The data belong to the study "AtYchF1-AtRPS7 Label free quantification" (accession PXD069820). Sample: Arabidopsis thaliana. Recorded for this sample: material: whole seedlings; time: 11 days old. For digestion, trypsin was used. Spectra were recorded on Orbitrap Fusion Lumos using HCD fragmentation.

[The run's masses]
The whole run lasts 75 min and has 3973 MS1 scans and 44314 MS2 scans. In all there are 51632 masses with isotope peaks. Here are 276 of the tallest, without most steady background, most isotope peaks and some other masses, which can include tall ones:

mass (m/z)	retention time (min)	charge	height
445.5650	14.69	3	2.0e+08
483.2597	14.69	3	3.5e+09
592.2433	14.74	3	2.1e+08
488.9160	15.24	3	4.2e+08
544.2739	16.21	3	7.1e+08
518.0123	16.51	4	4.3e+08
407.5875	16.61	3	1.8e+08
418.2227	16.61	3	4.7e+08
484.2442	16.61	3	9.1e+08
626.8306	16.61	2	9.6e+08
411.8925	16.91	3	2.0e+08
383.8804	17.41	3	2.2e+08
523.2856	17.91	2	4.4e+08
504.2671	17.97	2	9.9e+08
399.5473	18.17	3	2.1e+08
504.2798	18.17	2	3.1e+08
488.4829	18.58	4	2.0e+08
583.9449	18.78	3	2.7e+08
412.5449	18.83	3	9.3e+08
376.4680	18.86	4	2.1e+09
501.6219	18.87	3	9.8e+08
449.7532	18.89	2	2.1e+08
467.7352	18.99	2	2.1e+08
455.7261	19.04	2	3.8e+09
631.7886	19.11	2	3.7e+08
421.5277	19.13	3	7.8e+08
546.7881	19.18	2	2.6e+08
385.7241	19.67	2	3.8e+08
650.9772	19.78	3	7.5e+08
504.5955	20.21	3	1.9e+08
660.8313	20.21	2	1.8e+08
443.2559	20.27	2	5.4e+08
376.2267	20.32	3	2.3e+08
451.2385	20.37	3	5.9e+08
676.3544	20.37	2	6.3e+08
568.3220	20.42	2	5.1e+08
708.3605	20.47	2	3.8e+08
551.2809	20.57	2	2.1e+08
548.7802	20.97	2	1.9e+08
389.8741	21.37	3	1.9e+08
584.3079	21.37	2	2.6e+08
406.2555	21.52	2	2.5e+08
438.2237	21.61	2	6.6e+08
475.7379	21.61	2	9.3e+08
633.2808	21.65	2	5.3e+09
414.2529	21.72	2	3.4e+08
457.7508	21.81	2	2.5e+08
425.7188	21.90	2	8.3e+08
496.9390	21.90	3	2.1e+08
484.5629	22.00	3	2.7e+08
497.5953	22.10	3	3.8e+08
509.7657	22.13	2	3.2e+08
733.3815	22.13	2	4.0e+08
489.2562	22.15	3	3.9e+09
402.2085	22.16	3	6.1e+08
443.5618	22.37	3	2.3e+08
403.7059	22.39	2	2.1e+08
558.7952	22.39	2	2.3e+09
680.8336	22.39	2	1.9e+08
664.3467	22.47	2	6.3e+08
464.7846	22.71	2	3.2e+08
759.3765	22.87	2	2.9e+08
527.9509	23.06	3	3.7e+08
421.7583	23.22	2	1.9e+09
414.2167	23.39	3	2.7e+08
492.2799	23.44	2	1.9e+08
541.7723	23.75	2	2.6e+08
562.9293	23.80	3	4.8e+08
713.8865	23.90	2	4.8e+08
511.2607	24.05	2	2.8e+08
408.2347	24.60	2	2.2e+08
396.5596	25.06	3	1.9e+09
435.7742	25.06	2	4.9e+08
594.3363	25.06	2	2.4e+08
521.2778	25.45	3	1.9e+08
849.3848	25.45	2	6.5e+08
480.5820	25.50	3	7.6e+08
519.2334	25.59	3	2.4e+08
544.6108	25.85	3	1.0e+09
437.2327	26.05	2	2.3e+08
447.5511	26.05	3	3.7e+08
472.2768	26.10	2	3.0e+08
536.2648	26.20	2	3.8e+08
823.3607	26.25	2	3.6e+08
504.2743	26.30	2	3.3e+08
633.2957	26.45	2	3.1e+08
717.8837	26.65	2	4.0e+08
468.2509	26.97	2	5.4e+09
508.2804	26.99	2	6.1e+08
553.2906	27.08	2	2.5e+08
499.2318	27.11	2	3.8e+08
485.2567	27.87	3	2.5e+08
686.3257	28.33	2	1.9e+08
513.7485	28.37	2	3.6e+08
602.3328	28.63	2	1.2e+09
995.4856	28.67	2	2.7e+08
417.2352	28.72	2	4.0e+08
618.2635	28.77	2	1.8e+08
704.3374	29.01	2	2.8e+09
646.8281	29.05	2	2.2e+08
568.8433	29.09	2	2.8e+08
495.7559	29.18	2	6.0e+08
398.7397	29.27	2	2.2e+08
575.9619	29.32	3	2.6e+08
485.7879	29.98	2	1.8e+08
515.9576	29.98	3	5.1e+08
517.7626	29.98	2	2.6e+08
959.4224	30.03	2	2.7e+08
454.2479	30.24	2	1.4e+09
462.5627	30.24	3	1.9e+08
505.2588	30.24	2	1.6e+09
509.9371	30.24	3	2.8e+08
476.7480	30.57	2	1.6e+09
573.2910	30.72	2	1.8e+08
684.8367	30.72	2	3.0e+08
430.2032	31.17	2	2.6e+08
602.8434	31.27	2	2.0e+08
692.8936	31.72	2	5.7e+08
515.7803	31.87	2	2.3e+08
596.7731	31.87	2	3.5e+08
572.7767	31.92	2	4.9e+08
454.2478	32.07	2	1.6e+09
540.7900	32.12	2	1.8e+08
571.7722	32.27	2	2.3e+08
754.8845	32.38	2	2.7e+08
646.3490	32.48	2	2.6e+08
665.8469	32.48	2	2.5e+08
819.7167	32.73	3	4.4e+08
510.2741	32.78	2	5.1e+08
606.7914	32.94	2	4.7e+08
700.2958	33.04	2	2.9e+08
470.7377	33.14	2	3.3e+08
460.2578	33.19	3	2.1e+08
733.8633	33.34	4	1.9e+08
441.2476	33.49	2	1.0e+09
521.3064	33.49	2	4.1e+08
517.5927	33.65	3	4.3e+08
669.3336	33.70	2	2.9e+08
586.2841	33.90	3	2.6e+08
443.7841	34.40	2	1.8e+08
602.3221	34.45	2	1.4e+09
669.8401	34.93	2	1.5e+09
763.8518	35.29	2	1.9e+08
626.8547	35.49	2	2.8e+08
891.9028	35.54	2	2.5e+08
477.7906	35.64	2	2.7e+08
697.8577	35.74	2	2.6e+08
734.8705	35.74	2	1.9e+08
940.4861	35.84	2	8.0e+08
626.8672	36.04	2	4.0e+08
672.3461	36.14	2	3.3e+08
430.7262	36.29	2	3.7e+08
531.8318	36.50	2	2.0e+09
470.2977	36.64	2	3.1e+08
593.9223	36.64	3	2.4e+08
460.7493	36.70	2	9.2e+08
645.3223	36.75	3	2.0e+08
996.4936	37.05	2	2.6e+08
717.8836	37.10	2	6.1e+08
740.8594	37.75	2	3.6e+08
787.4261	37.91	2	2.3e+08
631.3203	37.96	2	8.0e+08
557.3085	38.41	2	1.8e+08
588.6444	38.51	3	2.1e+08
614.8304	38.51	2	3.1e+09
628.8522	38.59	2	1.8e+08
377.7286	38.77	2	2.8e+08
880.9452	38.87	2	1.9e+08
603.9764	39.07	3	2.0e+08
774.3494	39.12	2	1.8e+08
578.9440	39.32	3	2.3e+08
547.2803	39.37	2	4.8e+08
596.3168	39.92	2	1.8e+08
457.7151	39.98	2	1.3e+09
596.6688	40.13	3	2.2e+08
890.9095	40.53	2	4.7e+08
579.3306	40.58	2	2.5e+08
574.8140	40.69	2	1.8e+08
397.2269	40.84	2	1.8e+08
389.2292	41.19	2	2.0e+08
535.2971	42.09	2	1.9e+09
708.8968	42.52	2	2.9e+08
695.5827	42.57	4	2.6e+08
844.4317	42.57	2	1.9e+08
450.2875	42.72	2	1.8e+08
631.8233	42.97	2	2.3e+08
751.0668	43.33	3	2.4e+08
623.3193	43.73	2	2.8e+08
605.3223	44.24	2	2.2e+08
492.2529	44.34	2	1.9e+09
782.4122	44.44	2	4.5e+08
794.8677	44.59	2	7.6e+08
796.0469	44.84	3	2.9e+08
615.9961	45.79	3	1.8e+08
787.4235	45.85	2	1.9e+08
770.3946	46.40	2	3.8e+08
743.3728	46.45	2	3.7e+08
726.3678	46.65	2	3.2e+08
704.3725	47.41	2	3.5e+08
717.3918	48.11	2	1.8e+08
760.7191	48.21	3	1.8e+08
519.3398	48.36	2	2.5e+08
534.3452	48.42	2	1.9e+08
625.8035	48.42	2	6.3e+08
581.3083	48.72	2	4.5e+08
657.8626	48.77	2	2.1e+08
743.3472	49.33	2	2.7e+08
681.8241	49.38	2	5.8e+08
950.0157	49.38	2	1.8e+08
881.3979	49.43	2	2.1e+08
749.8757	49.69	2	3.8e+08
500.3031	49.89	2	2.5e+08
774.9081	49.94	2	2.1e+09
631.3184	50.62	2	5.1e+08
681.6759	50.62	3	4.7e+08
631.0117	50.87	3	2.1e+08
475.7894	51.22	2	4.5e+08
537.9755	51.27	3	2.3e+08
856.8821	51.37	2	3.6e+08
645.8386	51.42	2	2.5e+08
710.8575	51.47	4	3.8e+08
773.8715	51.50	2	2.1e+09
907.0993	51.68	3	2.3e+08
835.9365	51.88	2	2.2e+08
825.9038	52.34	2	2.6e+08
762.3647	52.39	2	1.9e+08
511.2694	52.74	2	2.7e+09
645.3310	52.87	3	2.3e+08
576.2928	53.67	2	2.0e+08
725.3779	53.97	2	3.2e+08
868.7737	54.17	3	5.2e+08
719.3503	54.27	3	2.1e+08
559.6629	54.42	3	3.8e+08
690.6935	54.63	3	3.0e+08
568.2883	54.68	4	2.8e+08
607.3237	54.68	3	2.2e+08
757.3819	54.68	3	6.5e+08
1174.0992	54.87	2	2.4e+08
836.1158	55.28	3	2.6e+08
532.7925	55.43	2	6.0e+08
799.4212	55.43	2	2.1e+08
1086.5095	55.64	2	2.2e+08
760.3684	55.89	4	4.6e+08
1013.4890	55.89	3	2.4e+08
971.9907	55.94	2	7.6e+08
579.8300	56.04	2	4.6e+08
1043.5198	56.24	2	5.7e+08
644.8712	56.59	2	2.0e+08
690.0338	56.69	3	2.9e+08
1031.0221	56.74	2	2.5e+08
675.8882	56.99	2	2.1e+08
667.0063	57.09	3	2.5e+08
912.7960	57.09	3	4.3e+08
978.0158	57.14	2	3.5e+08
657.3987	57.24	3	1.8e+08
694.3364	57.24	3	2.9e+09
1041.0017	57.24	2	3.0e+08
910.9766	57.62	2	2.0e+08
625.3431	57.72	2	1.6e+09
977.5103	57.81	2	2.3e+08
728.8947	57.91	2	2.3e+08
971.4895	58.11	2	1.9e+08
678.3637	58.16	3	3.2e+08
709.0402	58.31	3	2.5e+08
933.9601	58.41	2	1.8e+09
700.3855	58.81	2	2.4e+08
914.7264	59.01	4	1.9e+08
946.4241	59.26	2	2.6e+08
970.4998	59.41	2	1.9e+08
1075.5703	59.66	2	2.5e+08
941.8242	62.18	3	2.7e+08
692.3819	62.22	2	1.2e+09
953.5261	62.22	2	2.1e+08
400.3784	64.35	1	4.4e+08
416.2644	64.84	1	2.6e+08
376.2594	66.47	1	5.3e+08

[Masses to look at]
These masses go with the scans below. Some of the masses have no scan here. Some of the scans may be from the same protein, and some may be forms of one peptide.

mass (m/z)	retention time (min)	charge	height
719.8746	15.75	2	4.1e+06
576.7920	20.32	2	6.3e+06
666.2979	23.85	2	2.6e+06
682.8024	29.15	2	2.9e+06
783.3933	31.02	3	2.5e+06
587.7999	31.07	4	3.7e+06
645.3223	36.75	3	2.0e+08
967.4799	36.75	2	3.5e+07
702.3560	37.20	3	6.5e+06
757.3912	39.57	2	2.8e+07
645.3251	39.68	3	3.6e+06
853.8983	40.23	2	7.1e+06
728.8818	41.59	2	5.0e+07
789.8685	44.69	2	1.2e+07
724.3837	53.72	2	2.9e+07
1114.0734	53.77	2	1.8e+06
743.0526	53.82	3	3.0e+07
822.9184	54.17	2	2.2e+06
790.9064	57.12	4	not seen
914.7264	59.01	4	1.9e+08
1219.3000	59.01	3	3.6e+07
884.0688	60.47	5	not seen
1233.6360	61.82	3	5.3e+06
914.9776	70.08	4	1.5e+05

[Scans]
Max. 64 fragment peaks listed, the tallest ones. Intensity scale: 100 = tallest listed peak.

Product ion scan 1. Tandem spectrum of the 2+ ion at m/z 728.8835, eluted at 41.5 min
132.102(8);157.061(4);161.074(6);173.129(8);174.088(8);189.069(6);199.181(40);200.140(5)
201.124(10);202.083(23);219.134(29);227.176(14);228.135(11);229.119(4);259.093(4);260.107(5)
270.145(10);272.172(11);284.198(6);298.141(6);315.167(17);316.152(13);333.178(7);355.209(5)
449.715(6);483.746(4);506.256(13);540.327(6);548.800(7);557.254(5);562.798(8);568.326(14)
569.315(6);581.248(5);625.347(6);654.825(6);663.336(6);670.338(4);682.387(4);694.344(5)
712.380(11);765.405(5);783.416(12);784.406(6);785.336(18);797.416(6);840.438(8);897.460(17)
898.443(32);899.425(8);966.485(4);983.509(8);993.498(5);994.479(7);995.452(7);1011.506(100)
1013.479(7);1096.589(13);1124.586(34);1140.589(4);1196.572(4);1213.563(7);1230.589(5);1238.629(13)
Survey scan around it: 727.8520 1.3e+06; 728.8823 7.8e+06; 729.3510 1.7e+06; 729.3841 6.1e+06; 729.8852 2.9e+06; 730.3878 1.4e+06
Proposed peptide: IIGFHGSAGGNLNSL 0.99
From: PYK10-binding protein 1 (PBP1, O04314)
Fragment ions:
132.102,y1
219.134,y2
333.178,y3
1230.589,y13
227.176,b2
284.198,b3
568.326,b5
625.347,b6
712.380,b7
783.416,b8
840.438,b9
897.460,b10
1011.506,b11
506.256,b11(2+)
1124.586,b12
562.798,b12(2+)
1238.629,b13
663.336,b14(2+)
201.124,y2-H2O
315.167,y3-H2O
316.152,y3-NH3
1213.563,y13-NH3
765.405,b8-H2O
993.498,b11-H2O
994.479,b11-NH3
654.825,b14-NH3(2+)
199.181,a2
540.327,a5
983.509,a11
1096.589,a12
174.088,int(NS-CO)
200.140,int(NL-CO)
202.083,int(NS)
228.135,int(NL)

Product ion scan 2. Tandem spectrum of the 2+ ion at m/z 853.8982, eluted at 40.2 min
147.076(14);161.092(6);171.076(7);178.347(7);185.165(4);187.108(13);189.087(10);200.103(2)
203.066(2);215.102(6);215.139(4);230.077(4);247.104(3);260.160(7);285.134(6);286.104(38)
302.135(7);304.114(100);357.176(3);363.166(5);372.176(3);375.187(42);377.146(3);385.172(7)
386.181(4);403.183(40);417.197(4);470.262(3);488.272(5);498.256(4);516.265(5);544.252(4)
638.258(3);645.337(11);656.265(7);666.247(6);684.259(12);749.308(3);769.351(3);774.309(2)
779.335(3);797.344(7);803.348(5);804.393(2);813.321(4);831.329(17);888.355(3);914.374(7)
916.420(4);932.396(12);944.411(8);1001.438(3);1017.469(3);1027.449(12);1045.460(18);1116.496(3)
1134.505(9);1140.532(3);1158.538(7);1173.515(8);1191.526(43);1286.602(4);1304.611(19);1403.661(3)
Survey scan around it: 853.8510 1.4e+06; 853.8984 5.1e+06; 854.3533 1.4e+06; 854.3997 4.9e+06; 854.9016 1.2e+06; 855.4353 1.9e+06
Proposed peptide: TSDVIGSDEGTHFTLQ 0.99
From: PYK10-binding protein 1 (PBP1, O04314)
Fragment ions:
147.076,y1
260.160,y2
645.337,y5
1134.505,y10
1191.526,y11
1304.611,y12
189.087,b2
304.114,b3
403.183,b4
516.265,b5
1116.496,y10-H2O
1173.515,y11-H2O
1286.602,y12-H2O
171.076,b2-H2O
286.104,b3-H2O
385.172,b4-H2O
498.256,b5-H2O
161.092,a2
375.187,a4
488.272,a5
187.108,int(DV-CO)
203.066,int(SD)
215.102,int(DV)
215.139,int(TL)
285.134,int(HF)
302.135,int(SDV)
386.181,int(THF)

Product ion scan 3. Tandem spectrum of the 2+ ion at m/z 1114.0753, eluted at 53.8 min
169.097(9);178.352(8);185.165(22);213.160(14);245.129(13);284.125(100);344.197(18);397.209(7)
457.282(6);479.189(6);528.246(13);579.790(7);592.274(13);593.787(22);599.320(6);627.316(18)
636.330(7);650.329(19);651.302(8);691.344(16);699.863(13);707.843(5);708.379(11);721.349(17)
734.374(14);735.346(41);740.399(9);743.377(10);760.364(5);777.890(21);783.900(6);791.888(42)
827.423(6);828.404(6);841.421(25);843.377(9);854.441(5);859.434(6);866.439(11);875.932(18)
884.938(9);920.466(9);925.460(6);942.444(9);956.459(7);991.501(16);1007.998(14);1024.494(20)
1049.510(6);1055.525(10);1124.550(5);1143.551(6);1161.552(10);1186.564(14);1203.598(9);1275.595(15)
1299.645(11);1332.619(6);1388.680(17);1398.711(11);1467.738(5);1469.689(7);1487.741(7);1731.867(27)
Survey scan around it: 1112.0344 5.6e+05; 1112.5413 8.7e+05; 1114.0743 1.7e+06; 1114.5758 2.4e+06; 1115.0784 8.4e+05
Proposed peptide: VLPADPFVINHPDEHLVSVE 0.90
From: PYK10-binding protein 1 (PBP1, O04314)
Fragment ions:
1024.494,y9
1161.552,y10
1275.595,y11
1388.680,y12
1487.741,y13
1731.867,y15
866.439,y15(2+)
1007.998,y18(2+)
213.160,b2
740.399,b7
841.421,b15(2+)
1143.551,y10-H2O
1055.525,y19-H2O(2+)
1398.711,b13-NH3
699.863,b13-NH3(2+)
185.165,a2
284.125,int(PAD)
344.197,int(PFV)
397.209,int(LPAD)
457.282,int(PFVI)
479.189,int(HPDE)
528.246,int(PADPF)
592.274,int(PDEHL)
627.316,int(PADPFV)
691.344,int(PDEHLV)
708.379,int(PFVINH)

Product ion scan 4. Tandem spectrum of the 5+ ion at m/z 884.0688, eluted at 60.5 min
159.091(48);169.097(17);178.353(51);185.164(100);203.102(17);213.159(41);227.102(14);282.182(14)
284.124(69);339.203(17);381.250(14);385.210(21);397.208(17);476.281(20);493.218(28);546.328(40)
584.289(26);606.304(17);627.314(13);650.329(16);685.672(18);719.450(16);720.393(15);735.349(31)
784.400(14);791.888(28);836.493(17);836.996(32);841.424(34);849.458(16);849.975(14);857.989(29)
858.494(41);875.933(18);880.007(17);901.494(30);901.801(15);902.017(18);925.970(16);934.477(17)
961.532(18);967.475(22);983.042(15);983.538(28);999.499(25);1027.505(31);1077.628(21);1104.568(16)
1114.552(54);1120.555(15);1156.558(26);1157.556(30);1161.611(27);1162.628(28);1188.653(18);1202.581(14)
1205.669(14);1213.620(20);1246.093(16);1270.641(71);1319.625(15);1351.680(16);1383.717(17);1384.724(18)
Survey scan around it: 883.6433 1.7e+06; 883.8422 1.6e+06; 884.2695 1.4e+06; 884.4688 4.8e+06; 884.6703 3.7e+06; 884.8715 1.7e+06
Proposed peptide: no confident match

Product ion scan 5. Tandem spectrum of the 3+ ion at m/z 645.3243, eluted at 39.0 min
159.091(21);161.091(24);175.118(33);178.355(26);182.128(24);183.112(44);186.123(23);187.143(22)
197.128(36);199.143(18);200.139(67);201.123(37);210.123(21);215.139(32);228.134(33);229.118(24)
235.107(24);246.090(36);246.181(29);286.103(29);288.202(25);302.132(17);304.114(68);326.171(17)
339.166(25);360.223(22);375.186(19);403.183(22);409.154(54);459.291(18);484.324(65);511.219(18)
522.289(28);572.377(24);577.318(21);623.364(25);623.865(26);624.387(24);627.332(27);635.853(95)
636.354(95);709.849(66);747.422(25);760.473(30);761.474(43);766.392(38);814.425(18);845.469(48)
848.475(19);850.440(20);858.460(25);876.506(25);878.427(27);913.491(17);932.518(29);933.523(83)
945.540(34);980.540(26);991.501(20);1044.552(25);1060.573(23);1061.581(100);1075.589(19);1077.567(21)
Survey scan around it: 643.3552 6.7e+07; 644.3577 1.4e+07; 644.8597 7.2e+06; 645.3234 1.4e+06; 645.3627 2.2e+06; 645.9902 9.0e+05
Proposed peptide: TSDVIGSDEGTHFTLQVK 0.60
From: PYK10-binding protein 1 (PBP1, O04314), if the peptide is right
Fragment ions:
246.181,y2
709.849,y13(2+)
766.392,y14(2+)
304.114,b3
403.183,b4
286.103,b3-H2O
161.091,a2
375.186,a4

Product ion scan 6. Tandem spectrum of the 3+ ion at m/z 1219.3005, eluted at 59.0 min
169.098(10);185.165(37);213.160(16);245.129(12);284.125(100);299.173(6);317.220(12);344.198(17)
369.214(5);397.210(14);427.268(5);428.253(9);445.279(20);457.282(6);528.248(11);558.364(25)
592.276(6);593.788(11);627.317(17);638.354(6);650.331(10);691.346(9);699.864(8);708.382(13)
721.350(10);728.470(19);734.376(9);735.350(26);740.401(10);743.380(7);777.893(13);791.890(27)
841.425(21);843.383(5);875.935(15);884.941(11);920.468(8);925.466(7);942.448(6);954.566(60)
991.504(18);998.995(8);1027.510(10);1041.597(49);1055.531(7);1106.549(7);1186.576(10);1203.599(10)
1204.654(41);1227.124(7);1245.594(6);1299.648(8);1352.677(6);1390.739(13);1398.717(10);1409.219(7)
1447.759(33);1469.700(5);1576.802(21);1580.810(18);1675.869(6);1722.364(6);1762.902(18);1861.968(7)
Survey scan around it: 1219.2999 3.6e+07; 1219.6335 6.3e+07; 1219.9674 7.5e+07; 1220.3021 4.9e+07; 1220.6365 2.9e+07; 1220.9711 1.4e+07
Relative to scan 3, the neutral mass is about 1428.74 Da heavier. Recurring here: scan 3's b2, b7 and b15(2+). Shifted by that mass, divided by the ion's charge: that scan's y15(2+) to 1580.810 (y28(2+) here), y18(2+) to 1722.364 (y31(2+) here).
Proposed peptide: VLPADPFVINHPDEHLVSVEGWYSPEGIIQGIK 0.99
From: PYK10-binding protein 1 (PBP1, O04314)
Fragment ions:
317.220,y3
445.279,y4
558.364,y5
728.470,y7
954.566,y9
1041.597,y10
1204.654,y11
1390.739,y12
1447.759,y13
1576.802,y14
1675.869,y15
1762.902,y16
1861.968,y17
1227.124,y22(2+)
1352.677,y24(2+)
1409.219,y25(2+)
1580.810,y28(2+)
1722.364,y31(2+)
213.160,b2
740.401,b7
841.425,b15(2+)
427.268,y4-H2O
428.253,y4-NH3
1398.717,b13-NH3
699.864,b13-NH3(2+)
1299.648,b23-NH3(2+)
185.165,a2
169.098,int(PA)
245.129,int(PF)
284.125,int(PAD)
299.173,int(IQG)
344.198,int(PFV)
397.210,int(LPAD)
457.282,int(PFVI)
528.248,int(PADPF)
592.276,int(PDEHL)
627.317,int(PADPFV)
638.354,int(PEGIIQ)
691.346,int(PDEHLV)
708.382,int(PFVINH)

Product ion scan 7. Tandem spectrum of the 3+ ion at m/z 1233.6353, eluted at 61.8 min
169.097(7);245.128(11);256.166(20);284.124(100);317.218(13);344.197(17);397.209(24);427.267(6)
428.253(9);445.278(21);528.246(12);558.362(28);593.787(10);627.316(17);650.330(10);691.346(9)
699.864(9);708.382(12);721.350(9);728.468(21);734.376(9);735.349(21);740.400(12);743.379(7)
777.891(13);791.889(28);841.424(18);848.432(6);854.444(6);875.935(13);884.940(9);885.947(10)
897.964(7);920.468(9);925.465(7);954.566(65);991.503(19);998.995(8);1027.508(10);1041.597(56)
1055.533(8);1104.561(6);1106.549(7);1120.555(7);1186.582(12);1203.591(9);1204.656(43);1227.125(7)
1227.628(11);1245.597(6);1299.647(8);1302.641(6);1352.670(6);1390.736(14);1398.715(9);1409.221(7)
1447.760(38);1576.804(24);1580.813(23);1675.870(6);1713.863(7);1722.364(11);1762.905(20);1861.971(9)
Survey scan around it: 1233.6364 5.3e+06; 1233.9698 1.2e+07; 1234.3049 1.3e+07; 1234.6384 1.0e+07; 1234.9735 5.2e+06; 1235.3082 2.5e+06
Compared with scan 6, the neutral mass is about 43.00 Da heavier. Shared peaks include that scan's y15, y16, y17, y22(2+), y24(2+), y25(2+), y28(2+) and y31(2+). Moved by the same mass: scan 6's b2 to 256.166.
Proposed peptide: (carb)-VLPADPFVINHPDEHLVSVEGWYSPEGIIQGIK 0.60
From: PYK10-binding protein 1 (PBP1, O04314), if the peptide is right
Fragment ions:
317.218,y3
445.278,y4
558.362,y5
728.468,y7
954.566,y9
1041.597,y10
1204.656,y11
1390.736,y12
1447.760,y13
1576.804,y14
1675.870,y15
1762.905,y16
1861.971,y17
1227.125,y22(2+)
1352.670,y24(2+)
1409.221,y25(2+)
1580.813,y28(2+)
1722.364,y31(2+)
256.166,b2
427.267,y4-H2O
428.253,y4-NH3
1713.863,y31-NH3(2+)
1227.628,p-H2O(3+)
169.097,int(PA)
245.128,int(PF)
284.124,int(PAD)
344.197,int(PFV)
397.209,int(LPAD)
528.246,int(PADPF)
627.316,int(PADPFV)
691.346,int(PDEHLV)
708.382,int(PFVINH)

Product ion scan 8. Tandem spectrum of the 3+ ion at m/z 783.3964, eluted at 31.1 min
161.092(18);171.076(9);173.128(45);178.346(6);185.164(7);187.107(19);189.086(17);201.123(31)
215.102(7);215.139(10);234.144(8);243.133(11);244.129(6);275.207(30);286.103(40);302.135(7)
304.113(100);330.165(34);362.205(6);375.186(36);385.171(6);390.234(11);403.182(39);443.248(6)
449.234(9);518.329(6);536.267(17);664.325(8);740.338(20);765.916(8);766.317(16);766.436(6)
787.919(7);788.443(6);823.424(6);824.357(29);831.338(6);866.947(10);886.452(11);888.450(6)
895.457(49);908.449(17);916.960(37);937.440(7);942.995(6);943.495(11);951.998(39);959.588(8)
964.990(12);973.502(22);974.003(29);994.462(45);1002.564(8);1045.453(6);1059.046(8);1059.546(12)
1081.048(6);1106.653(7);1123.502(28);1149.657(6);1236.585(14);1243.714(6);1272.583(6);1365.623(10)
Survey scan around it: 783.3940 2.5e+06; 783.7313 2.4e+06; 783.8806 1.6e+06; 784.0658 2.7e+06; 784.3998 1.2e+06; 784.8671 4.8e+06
Proposed peptide: unidentified

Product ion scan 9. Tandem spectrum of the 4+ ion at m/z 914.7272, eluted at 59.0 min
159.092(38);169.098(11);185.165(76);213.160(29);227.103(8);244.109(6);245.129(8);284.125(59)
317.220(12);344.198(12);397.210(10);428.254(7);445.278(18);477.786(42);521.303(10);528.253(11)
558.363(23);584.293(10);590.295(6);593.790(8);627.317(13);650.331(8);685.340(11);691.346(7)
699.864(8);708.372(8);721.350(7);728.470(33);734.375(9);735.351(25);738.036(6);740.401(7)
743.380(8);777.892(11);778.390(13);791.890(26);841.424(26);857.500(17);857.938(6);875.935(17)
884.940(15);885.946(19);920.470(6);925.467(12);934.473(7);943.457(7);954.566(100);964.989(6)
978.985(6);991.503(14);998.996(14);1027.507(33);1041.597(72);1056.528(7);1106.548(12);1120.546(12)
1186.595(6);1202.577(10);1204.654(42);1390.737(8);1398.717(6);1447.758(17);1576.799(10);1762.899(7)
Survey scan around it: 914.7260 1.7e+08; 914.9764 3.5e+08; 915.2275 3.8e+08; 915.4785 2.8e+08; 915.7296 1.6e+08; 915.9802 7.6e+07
The same neutral mass as scan 6, at another charge and at about the same time. Shared peaks include scan 6's y7, y9, y10, y11, y12, y13, y14 and y16.
Proposed peptide: VLPADPFVINHPDEHLVSVEGWYSPEGIIQGIK 0.99
From: PYK10-binding protein 1 (PBP1, O04314)
Fragment ions:
317.220,y3
445.278,y4
558.363,y5
728.470,y7
954.566,y9
477.786,y9(2+)
1041.597,y10
521.303,y10(2+)
1204.654,y11
1390.737,y12
1447.758,y13
1576.799,y14
1762.899,y16
213.160,b2
740.401,b7
708.372,b13(2+)
841.424,b15(2+)
428.254,y4-NH3
1398.717,b13-NH3
699.864,b13-NH3(2+)
185.165,a2
169.098,int(PA)
227.103,int(PE)
244.109,int(GW)
245.129,int(PF)
284.125,int(PAD)
344.198,int(PFV)
397.210,int(LPAD)
627.317,int(PADPFV)
691.346,int(PDEHLV)
159.092,imm. W

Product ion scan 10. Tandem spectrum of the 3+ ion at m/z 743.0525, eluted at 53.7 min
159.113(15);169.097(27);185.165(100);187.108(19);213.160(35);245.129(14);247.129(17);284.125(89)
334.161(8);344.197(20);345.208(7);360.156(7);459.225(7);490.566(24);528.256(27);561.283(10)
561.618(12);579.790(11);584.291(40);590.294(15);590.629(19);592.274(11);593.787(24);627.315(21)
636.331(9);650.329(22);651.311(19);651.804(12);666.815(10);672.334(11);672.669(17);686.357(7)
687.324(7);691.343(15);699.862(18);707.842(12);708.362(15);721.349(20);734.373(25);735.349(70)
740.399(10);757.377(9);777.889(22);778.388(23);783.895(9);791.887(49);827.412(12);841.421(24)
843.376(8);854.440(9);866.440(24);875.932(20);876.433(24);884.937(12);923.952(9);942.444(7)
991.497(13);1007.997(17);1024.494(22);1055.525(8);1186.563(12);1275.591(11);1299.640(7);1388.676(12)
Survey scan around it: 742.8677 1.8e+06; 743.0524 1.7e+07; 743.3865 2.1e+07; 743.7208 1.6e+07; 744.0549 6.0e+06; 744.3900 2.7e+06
The same neutral mass as scan 3, in a different charge state and at about the same time. The peaks in common include scan 3's b2, b7, b15(2+), y9, y11, y12, y15(2+) and y18(2+).
Proposed peptide: VLPADPFVINHPDEHLVSVE 0.99
From: PYK10-binding protein 1 (PBP1, O04314)
Fragment ions:
247.129,y2
334.161,y3
1024.494,y9
1275.591,y11
1388.676,y12
866.440,y15(2+)
923.952,y16(2+)
1007.997,y18(2+)
672.334,y18(3+)
213.160,b2
740.399,b7
841.421,b15(2+)
1055.525,y19-H2O(2+)
699.862,b13-NH3(2+)
185.165,a2
284.125,int(PAD)
344.197,int(PFV)
360.156,int(DPF)
459.225,int(DPFV)
592.274,int(PDEHL)
627.315,int(PADPFV)
691.343,int(PDEHLV)
672.669,y18(3+) 13C

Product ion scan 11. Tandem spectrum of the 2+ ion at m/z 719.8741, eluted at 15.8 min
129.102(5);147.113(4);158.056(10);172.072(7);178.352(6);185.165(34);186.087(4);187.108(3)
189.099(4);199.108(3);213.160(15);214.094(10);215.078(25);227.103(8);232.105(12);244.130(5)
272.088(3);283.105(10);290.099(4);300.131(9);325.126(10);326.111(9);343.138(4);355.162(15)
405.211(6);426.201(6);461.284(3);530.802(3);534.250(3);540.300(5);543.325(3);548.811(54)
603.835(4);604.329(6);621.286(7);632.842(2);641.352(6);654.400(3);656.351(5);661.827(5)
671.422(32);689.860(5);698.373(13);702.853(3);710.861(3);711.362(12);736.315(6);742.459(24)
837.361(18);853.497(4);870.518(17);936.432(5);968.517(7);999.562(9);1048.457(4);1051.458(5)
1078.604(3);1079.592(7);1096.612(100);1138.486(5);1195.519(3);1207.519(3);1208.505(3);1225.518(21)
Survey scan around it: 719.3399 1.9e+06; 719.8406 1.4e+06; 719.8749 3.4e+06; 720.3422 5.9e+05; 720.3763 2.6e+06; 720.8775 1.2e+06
Proposed peptide: (carb)-NGQPEQAPLRGTK 0.80
From: PYK10-binding protein 1 (PBP1, O04314), if the peptide is right
Fragment ions:
147.113,y1
461.284,y4
671.422,y6
742.459,y7
870.518,y8
999.562,y9
1096.612,y10
548.811,y10(2+)
641.352,y12(2+)
158.056,b1
215.078,b2
343.138,b3
129.102,y1-H2O
654.400,y6-NH3
853.497,y8-NH3
1078.604,y10-H2O
1079.592,y10-NH3
540.300,y10-NH3(2+)
603.835,y11-H2O(2+)
604.329,y11-NH3(2+)
632.842,y12-NH3(2+)
325.126,b3-H2O
326.111,b3-NH3
711.362,p-NH3(2+)
186.087,int(GQ)
199.108,int(PE-CO)
227.103,int(PE)
355.162,int(QPE)
426.201,int(PEQA)

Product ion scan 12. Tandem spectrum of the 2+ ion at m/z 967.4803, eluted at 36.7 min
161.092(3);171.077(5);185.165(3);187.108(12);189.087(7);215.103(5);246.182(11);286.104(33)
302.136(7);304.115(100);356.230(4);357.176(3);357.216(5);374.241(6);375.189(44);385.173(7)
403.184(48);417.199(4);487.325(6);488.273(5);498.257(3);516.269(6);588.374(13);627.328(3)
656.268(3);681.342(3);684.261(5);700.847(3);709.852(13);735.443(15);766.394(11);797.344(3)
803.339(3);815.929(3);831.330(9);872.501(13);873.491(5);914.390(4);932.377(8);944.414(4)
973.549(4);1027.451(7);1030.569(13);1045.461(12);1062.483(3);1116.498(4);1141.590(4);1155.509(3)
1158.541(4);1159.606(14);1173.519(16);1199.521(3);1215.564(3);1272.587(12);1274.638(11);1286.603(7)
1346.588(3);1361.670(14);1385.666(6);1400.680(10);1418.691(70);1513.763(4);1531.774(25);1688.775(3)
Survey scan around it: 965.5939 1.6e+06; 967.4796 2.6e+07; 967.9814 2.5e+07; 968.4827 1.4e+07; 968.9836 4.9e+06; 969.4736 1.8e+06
Against scan 2, this peptide measures about 227.16 Da heavier. Recurring here: that scan's b2, b3, b4 and b5. Moved by the same mass: scan 2's y1 to 374.241 (y3 here), y2 to 487.325 (y4 here), y5 to 872.501 (y7 here), y10 to 1361.670 (y12 here), y11 to 1418.691 (y13 here).
Proposed peptide: TSDVIGSDEGTHFTLQVK 0.99
From: PYK10-binding protein 1 (PBP1, O04314)
Fragment ions:
246.182,y2
374.241,y3
487.325,y4
588.374,y5
735.443,y6
872.501,y7
973.549,y8
1030.569,y9
1159.606,y10
1274.638,y11
1361.670,y12
681.342,y12(2+)
1418.691,y13
709.852,y13(2+)
1531.774,y14
766.394,y14(2+)
815.929,y15(2+)
189.087,b2
304.115,b3
403.184,b4
516.269,b5
1199.521,b12
1346.588,b13
1688.775,b16
356.230,y3-H2O
357.216,y3-NH3
1400.680,y13-H2O
700.847,y13-H2O(2+)
1513.763,y14-H2O
171.077,b2-H2O
286.104,b3-H2O
385.173,b4-H2O
498.257,b5-H2O
161.092,a2
375.189,a4
488.273,a5
187.108,int(DV-CO)
215.103,int(DV)
302.136,int(SDV)

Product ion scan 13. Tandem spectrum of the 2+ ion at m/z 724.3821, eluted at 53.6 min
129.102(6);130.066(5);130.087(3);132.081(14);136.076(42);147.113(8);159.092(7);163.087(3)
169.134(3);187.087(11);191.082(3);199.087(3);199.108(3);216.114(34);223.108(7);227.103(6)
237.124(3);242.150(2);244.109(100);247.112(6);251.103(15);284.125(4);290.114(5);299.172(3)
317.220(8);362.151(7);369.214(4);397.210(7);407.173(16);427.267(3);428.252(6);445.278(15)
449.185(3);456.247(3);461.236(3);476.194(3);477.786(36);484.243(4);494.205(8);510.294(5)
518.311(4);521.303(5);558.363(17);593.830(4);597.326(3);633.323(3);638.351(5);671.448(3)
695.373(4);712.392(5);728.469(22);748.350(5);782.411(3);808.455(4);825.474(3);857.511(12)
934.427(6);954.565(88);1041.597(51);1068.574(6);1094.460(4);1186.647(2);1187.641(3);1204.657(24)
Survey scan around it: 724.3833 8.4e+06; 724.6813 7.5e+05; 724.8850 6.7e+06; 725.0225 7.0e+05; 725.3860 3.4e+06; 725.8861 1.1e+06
Compared with scan 6, the neutral mass is about 2208.13 Da lighter. The peaks in common include that scan's y3, y4, y5, y7, y9, y10 and y11.
Proposed peptide: GWYSPEGIIQGIK 0.99
From: PYK10-binding protein 1 (PBP1, O04314)
Fragment ions:
147.113,y1
317.220,y3
445.278,y4
558.363,y5
671.448,y6
728.469,y7
857.511,y8
954.565,y9
477.786,y9(2+)
1041.597,y10
521.303,y10(2+)
1204.657,y11
244.109,b2
407.173,b3
494.205,b4
129.102,y1-H2O
130.087,y1-NH3
427.267,y4-H2O
428.252,y4-NH3
1186.647,y11-H2O
1187.641,y11-NH3
593.830,y11-H2O(2+)
476.194,b4-H2O
216.114,a2
199.108,int(PE-CO)
223.108,int(YS-CO)
227.103,int(PE)
242.150,int(IQ)
251.103,int(YS)
284.125,int(PEG)
299.172,int(IQG)
397.210,int(PEGI)
510.294,int(PEGII)
638.351,int(PEGIIQ)
136.076,imm. Y
159.092,imm. W

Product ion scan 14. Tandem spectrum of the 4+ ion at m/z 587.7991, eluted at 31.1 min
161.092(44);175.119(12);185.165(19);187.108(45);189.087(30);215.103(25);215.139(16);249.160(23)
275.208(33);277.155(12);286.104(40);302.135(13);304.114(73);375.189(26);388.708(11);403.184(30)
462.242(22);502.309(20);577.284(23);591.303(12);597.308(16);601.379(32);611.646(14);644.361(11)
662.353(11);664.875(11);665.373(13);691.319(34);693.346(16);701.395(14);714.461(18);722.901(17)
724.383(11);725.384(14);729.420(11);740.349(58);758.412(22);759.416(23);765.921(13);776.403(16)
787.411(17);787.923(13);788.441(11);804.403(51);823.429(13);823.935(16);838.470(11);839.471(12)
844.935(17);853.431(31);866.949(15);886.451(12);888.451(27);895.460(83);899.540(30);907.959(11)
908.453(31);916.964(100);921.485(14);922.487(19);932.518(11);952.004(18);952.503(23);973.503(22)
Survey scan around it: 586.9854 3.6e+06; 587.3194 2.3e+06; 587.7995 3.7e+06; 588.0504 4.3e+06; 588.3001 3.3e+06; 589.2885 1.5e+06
Proposed peptide: not identified

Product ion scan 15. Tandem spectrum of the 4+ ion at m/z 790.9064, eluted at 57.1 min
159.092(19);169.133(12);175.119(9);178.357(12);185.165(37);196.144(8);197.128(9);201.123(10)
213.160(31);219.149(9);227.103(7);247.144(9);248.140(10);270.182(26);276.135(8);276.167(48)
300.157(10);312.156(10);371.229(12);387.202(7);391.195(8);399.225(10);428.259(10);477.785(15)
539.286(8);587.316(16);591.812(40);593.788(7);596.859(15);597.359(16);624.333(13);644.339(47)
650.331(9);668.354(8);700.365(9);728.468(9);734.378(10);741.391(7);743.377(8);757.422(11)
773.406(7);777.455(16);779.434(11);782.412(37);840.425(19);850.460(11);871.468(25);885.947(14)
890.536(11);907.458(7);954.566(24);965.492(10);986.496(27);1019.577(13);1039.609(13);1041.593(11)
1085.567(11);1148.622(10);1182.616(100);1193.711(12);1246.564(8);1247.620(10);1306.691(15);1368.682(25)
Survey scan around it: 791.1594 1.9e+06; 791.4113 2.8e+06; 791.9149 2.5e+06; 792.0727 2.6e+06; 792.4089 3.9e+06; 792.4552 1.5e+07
Against scan 6, the neutral mass is about 495.28 Da lighter. Recurring here: that scan's y7, y9 and y10. Shifted by that mass, divided by the ion's charge: that scan's b15(2+) to 593.788 (b10(2+) here).
Proposed peptide: PFVINHPDEHLVSVEGWYSPEGIIQGIK 0.80
From: PYK10-binding protein 1 (PBP1, O04314), if the peptide is right
Fragment ions:
728.468,y7
954.566,y9
477.785,y9(2+)
1041.593,y10
593.788,b10(2+)
650.331,b11(2+)
743.377,b13(2+)
885.947,b16(2+)
734.378,b13-H2O(2+)
159.092,imm. W

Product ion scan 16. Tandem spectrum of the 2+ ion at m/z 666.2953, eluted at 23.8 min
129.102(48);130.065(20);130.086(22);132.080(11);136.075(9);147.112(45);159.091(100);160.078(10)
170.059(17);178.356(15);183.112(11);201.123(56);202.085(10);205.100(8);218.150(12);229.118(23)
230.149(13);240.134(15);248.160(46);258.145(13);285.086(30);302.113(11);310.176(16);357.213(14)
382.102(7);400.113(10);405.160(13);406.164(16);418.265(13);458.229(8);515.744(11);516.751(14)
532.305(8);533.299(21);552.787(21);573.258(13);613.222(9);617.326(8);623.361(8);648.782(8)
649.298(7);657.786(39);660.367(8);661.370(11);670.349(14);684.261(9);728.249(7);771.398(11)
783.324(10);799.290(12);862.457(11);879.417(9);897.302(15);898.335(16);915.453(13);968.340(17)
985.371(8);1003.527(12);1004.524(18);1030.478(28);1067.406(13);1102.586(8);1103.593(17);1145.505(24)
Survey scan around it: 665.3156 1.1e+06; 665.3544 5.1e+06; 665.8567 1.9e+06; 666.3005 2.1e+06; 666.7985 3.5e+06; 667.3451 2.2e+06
Proposed peptide: WDDGSTHDAVTK 0.99
From: PYK10-binding protein 1 (PBP1, O04314)
Fragment ions:
147.112,y1
248.160,y2
418.265,y4
670.349,y6
771.398,y7
915.453,y9
458.229,y9(2+)
1030.478,y10
515.744,y10(2+)
1145.505,y11
573.258,y11(2+)
302.113,b2
985.371,b9
129.102,y1-H2O
130.086,y1-NH3
230.149,y2-H2O
657.786,p-NH3(2+)
183.112,int(VT-H2O)
201.123,int(VT)
159.091,imm. W

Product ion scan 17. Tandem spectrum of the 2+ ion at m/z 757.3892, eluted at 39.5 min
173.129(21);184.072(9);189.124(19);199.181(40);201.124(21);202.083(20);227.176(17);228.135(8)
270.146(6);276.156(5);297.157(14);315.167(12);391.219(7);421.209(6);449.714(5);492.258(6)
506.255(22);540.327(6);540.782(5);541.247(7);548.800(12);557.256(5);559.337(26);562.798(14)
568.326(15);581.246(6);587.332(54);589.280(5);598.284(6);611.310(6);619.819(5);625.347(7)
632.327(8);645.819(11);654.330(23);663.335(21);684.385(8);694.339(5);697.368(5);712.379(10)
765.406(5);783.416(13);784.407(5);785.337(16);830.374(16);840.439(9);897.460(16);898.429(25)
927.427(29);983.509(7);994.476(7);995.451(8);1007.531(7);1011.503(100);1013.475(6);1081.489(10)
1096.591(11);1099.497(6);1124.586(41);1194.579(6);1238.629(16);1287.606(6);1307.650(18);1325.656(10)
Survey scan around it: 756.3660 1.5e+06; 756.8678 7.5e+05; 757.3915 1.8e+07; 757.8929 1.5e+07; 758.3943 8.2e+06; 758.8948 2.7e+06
Compared with scan 1, the neutral mass is about 57.01 Da heavier. Recurring here: scan 1's b9, b10, b11, b11(2+), b12, b12(2+), b13 and b14(2+). Shifted by that mass: scan 1's y13 to 1287.606 (y14 here).
Proposed peptide: IIGFHGSAGGNLNSLG 0.99
From: PYK10-binding protein 1 (PBP1, O04314)
Fragment ions:
189.124,y2
276.156,y3
1287.606,y14
227.176,b2
568.326,b5
625.347,b6
712.379,b7
783.416,b8
840.439,b9
897.460,b10
1011.503,b11
506.255,b11(2+)
1124.586,b12
562.798,b12(2+)
1238.629,b13
619.819,b13(2+)
1325.656,b14
663.335,b14(2+)
765.406,b8-H2O
994.476,b11-NH3
611.310,b13-NH3(2+)
1307.650,b14-H2O
654.330,b14-H2O(2+)
199.181,a2
540.327,a5
684.385,a7
983.509,a11
1096.591,a12
173.129,int(SL-CO)
184.072,int(NS-H2O)
201.124,int(SL)
202.083,int(NS)
228.135,int(NL)
297.157,int(LNS-H2O)
315.167,int(LNS)

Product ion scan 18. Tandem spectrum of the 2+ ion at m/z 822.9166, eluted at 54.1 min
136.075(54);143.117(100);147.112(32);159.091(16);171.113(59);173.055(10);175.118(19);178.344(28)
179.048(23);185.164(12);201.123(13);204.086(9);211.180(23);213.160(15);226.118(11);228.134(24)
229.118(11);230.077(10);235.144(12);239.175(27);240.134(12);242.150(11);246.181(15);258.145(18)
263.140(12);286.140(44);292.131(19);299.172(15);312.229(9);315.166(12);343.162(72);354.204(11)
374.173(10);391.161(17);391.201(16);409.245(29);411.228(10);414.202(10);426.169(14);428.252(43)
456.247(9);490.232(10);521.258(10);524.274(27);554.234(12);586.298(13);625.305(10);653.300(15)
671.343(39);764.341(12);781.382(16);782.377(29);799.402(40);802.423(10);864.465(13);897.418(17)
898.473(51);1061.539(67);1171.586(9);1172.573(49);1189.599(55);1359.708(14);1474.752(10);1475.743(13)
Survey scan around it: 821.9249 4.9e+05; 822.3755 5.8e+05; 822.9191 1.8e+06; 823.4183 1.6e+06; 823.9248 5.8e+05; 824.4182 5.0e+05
Proposed peptide: GIDGIQYVQFDYVK 0.99
From: PYK10-binding protein 1 (PBP1, O04314)
Fragment ions:
147.112,y1
246.181,y2
409.245,y3
524.274,y4
671.343,y5
799.402,y6
898.473,y7
1061.539,y8
1189.599,y9
1359.708,y11
171.113,b2
286.140,b3
343.162,b4
456.247,b5
781.382,y6-H2O
782.377,y6-NH3
1171.586,y9-H2O
1172.573,y9-NH3
586.298,y9-H2O(2+)
143.117,a2
258.145,a3
315.166,a4
428.252,a5
173.055,int(DG)
201.123,int(ID-CO)
228.134,int(VQ)
229.118,int(ID)
235.144,int(YV-CO)
242.150,int(IQ)
263.140,int(YV)
292.131,int(QY)
299.172,int(GIQ)
391.161,int(QFD)
391.201,int(QYV)
414.202,int(DGIQ)
426.169,int(FDY)
490.232,int(VQFD)
136.075,imm. Y

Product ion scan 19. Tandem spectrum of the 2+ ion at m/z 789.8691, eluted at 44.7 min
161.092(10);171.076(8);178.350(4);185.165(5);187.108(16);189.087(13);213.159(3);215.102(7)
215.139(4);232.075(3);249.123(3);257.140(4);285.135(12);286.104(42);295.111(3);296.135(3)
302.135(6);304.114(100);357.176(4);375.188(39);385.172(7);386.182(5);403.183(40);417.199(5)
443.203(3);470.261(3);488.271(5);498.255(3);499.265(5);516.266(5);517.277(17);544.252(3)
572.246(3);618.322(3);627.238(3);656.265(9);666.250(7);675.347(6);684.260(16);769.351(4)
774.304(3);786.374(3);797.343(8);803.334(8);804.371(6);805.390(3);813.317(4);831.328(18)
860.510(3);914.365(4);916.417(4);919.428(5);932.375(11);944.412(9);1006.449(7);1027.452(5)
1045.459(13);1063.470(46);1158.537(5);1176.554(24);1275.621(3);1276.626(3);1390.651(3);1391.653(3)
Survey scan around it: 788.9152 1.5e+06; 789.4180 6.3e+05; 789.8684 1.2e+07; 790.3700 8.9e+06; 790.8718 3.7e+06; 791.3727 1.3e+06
Against scan 2, this peptide measures about 128.06 Da lighter. Shared peaks include that scan's b2, b3, b4 and b5. Shifted by that mass: scan 2's y5 to 517.277 (y4 here), y10 to 1006.449 (y9 here), y11 to 1063.470 (y10 here), y12 to 1176.554 (y11 here).
Proposed peptide: TSDVIGSDEGTHFTL 0.99
From: PYK10-binding protein 1 (PBP1, O04314)
Fragment ions:
517.277,y4
618.322,y5
675.347,y6
1006.449,y9
1063.470,y10
1176.554,y11
1275.621,y12
1390.651,y13
189.087,b2
304.114,b3
403.183,b4
516.266,b5
215.139,y2-H2O
499.265,y4-H2O
786.374,y7-H2O
1045.459,y10-H2O
1158.537,y11-H2O
171.076,b2-H2O
286.104,b3-H2O
385.172,b4-H2O
498.255,b5-H2O
161.092,a2
375.188,a4
488.271,a5
185.165,int(VI-CO)
187.108,int(DV-CO)
213.159,int(VI)
215.102,int(DV)
249.123,int(FT)
257.140,int(HF-CO)
285.135,int(HF)
296.135,int(GTH)
302.135,int(SDV)
386.182,int(THF)
443.203,int(GTHF)
1276.626,y12 13C
1391.653,y13 13C

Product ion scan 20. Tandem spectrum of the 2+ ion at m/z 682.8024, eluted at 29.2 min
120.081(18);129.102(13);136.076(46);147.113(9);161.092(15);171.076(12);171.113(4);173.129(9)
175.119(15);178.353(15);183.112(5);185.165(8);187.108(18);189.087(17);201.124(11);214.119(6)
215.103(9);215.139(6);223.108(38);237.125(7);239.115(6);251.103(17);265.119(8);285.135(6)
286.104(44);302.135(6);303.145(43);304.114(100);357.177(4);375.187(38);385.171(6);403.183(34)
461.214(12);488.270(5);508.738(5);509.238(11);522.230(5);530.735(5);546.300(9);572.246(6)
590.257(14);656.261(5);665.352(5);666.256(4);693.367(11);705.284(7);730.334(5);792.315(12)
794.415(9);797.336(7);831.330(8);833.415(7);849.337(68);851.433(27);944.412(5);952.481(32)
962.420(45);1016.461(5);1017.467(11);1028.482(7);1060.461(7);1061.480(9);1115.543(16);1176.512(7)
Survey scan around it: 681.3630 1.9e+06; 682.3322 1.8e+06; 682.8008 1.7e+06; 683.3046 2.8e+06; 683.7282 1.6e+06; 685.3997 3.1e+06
Relative to scan 19, the neutral mass is about 214.13 Da lighter. Shared peaks include that scan's b2, b3 and b4. Moved by the same mass: that scan's y4 to 303.145 (y2 here), y6 to 461.214 (y4 here), y9 to 792.315 (y7 here), y10 to 849.337 (y8 here), y11 to 962.420 (y9 here).
Proposed peptide: TSDVIGSDEGTHF 0.99
From: PYK10-binding protein 1 (PBP1, O04314)
Fragment ions:
303.145,y2
461.214,y4
590.257,y5
705.284,y6
792.315,y7
849.337,y8
962.420,y9
1061.480,y10
1176.512,y11
189.087,b2
304.114,b3
403.183,b4
285.135,y2-H2O
572.246,y5-H2O
831.330,y8-H2O
944.412,y9-H2O
171.076,b2-H2O
286.104,b3-H2O
385.171,b4-H2O
161.092,a2
375.187,a4
171.113,int(IG)
187.108,int(DV-CO)
215.103,int(DV)
239.115,int(TH)
302.135,int(SDV)
120.081,imm. F

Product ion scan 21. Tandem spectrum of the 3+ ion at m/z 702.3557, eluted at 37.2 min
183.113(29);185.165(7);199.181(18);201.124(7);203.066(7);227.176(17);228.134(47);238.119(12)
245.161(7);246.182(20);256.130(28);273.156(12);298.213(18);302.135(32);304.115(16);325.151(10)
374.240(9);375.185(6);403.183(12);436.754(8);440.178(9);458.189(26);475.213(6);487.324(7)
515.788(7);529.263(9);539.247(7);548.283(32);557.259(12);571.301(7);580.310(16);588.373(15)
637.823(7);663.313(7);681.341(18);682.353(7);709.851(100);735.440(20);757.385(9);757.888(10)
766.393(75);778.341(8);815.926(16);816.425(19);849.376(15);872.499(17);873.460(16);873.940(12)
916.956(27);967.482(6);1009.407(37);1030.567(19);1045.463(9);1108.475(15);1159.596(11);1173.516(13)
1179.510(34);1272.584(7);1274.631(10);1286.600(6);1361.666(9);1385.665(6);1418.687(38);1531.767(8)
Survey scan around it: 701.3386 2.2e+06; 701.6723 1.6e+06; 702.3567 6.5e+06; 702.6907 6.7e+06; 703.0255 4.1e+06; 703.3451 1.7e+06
Against scan 12, the neutral mass is about 171.10 Da heavier. The peaks in common include scan 12's y11, y12, y12(2+), y13, y13(2+), y14, y14(2+) and y15(2+). Moved by the same mass: that scan's b3 to 475.213 (b4 here).
Proposed peptide: (carb)-KTSDVIGSDEGTHFTLQVK 0.60; or K(carb)TSDVIGSDEGTHFTLQVK 0.30
From: PYK10-binding protein 1 (PBP1, O04314)
Fragment ions (top candidate):
246.182,y2
374.240,y3
487.324,y4
588.373,y5
735.440,y6
872.499,y7
436.754,y7(2+)
1030.567,y9
515.788,y9(2+)
580.310,y10(2+)
1274.631,y11
637.823,y11(2+)
1361.666,y12
681.341,y12(2+)
1418.687,y13
709.851,y13(2+)
1531.767,y14
766.393,y14(2+)
815.926,y15(2+)
916.956,y17(2+)
967.482,y18(2+)
273.156,b2
475.213,b4
571.301,y10-H2O(2+)
757.385,y14-H2O(2+)
256.130,b2-NH3
458.189,b4-NH3
557.259,b5-NH3
245.161,a2
203.066,int(SD)
228.134,int(QV)
302.135,int(SDV)
304.115,int(TSD)
403.183,int(TSDV)
757.888,y14-H2O(2+) 13C
816.425,y15(2+) 13C

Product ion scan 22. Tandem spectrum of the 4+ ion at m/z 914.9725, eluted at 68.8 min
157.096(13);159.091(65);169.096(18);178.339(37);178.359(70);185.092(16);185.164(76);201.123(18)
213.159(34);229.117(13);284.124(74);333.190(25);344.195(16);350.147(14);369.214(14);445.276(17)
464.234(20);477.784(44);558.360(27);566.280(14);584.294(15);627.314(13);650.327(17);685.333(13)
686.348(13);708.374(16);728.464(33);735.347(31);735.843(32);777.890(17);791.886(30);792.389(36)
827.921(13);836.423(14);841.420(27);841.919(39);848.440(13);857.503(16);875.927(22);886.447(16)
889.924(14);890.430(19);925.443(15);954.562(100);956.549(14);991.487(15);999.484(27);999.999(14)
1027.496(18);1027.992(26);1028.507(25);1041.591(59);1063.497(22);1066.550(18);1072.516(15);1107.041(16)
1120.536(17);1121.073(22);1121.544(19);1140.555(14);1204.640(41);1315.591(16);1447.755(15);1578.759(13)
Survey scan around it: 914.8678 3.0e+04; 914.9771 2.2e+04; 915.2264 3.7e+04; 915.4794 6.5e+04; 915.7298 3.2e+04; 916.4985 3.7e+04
Relative to scan 9, this peptide measures about 0.98 Da heavier. Recurring here: scan 9's b2, y4, y5, y7, y9, y9(2+), y10 and y13. Moved by the same mass, divided by the ion's charge: scan 9's b15(2+) to 841.919.
Proposed peptide: VLPADPFVIN(deam)HPDEHLVSVEGWYSPEGIIQGIK 0.70
From: PYK10-binding protein 1 (PBP1, O04314), if the peptide is right
Fragment ions:
445.276,y4
558.360,y5
728.464,y7
857.503,y8
954.562,y9
477.784,y9(2+)
1041.591,y10
1447.755,y13
1121.073,y20(2+)
213.159,b2
1204.640,b11
841.919,b15(2+)
991.487,b18(2+)
889.924,b16-NH3(2+)
185.164,a2
284.124,int(PAD)
344.195,int(PFV)
350.147,int(N(deam)HP)
627.314,int(PADPFV)
159.091,imm. W
890.430,b16-NH3(2+) 13C

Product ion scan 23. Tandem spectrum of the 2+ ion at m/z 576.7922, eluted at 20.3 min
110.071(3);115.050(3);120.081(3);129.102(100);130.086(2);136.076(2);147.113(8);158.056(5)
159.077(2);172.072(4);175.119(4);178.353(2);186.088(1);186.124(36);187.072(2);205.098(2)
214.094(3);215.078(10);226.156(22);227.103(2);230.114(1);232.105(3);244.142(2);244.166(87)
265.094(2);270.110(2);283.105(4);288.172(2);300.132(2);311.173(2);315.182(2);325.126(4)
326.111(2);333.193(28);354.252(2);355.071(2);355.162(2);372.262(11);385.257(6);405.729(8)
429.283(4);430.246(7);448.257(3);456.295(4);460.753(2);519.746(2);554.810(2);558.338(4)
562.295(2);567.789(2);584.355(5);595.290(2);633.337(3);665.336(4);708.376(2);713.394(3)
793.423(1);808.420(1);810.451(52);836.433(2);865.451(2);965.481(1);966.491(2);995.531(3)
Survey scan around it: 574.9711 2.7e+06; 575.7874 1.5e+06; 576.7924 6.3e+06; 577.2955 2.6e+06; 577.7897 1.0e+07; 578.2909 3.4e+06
Proposed peptide: (carb)-NGQPEQAPLR 0.80
From: PYK10-binding protein 1 (PBP1, O04314), if the peptide is right
Fragment ions:
175.119,y1
385.257,y3
456.295,y4
584.355,y5
713.394,y6
810.451,y7
405.729,y7(2+)
995.531,y9
158.056,b1
215.078,b2
793.423,y7-NH3
460.753,y8-H2O(2+)
325.126,b3-H2O
326.111,b3-NH3
567.789,p-H2O(2+)
355.162,int(QPE)

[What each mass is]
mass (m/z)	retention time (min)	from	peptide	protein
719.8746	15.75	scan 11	(carb)-NGQPEQAPLRGTK (uncertain)	PBP1, if the peptide is right
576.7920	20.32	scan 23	(carb)-NGQPEQAPLR (uncertain)	PBP1, if the peptide is right
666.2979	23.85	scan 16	WDDGSTHDAVTK	PBP1
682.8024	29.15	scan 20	TSDVIGSDEGTHF	PBP1
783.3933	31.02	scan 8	unlabelled	-
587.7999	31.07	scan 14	unlabelled	-
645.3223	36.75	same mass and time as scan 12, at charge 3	TSDVIGSDEGTHFTLQVK	PBP1
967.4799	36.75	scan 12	TSDVIGSDEGTHFTLQVK	PBP1
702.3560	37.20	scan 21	(carb)-KTSDVIGSDEGTHFTLQVK (site uncertain)	PBP1
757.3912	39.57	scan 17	IIGFHGSAGGNLNSLG	PBP1
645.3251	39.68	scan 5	TSDVIGSDEGTHFTLQVK (uncertain)	PBP1, if the peptide is right
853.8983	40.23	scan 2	TSDVIGSDEGTHFTLQ	PBP1
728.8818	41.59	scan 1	IIGFHGSAGGNLNSL	PBP1
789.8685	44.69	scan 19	TSDVIGSDEGTHFTL	PBP1
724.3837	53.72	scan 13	GWYSPEGIIQGIK	PBP1
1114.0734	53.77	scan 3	VLPADPFVINHPDEHLVSVE	PBP1
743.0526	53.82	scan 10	VLPADPFVINHPDEHLVSVE	PBP1
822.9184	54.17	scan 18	GIDGIQYVQFDYVK	PBP1
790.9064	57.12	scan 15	PFVINHPDEHLVSVEGWYSPEGIIQGIK (uncertain)	PBP1, if the peptide is right
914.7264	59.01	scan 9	VLPADPFVINHPDEHLVSVEGWYSPEGIIQGIK	PBP1
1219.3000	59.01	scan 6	VLPADPFVINHPDEHLVSVEGWYSPEGIIQGIK	PBP1
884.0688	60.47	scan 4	unlabelled	-
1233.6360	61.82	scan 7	(carb)-VLPADPFVINHPDEHLVSVEGWYSPEGIIQGIK (uncertain)	PBP1, if the peptide is right
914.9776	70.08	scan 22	VLPADPFVIN(deam)HPDEHLVSVEGWYSPEGIIQGIK (uncertain)	PBP1, if the peptide is right

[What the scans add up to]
- Scans 1, 2, 3, 6, 9, 10, 12, 13, 16, 17, 18, 19, 20 and 21: 12 peptides of PYK10-binding protein 1 (PBP1, O04314). These scans cover residues 16-27, 33-46, 62-94, 100-118 and 122-137 of its 298 residues. Scans 5, 7, 11, 15, 22 and 23 may belong here too.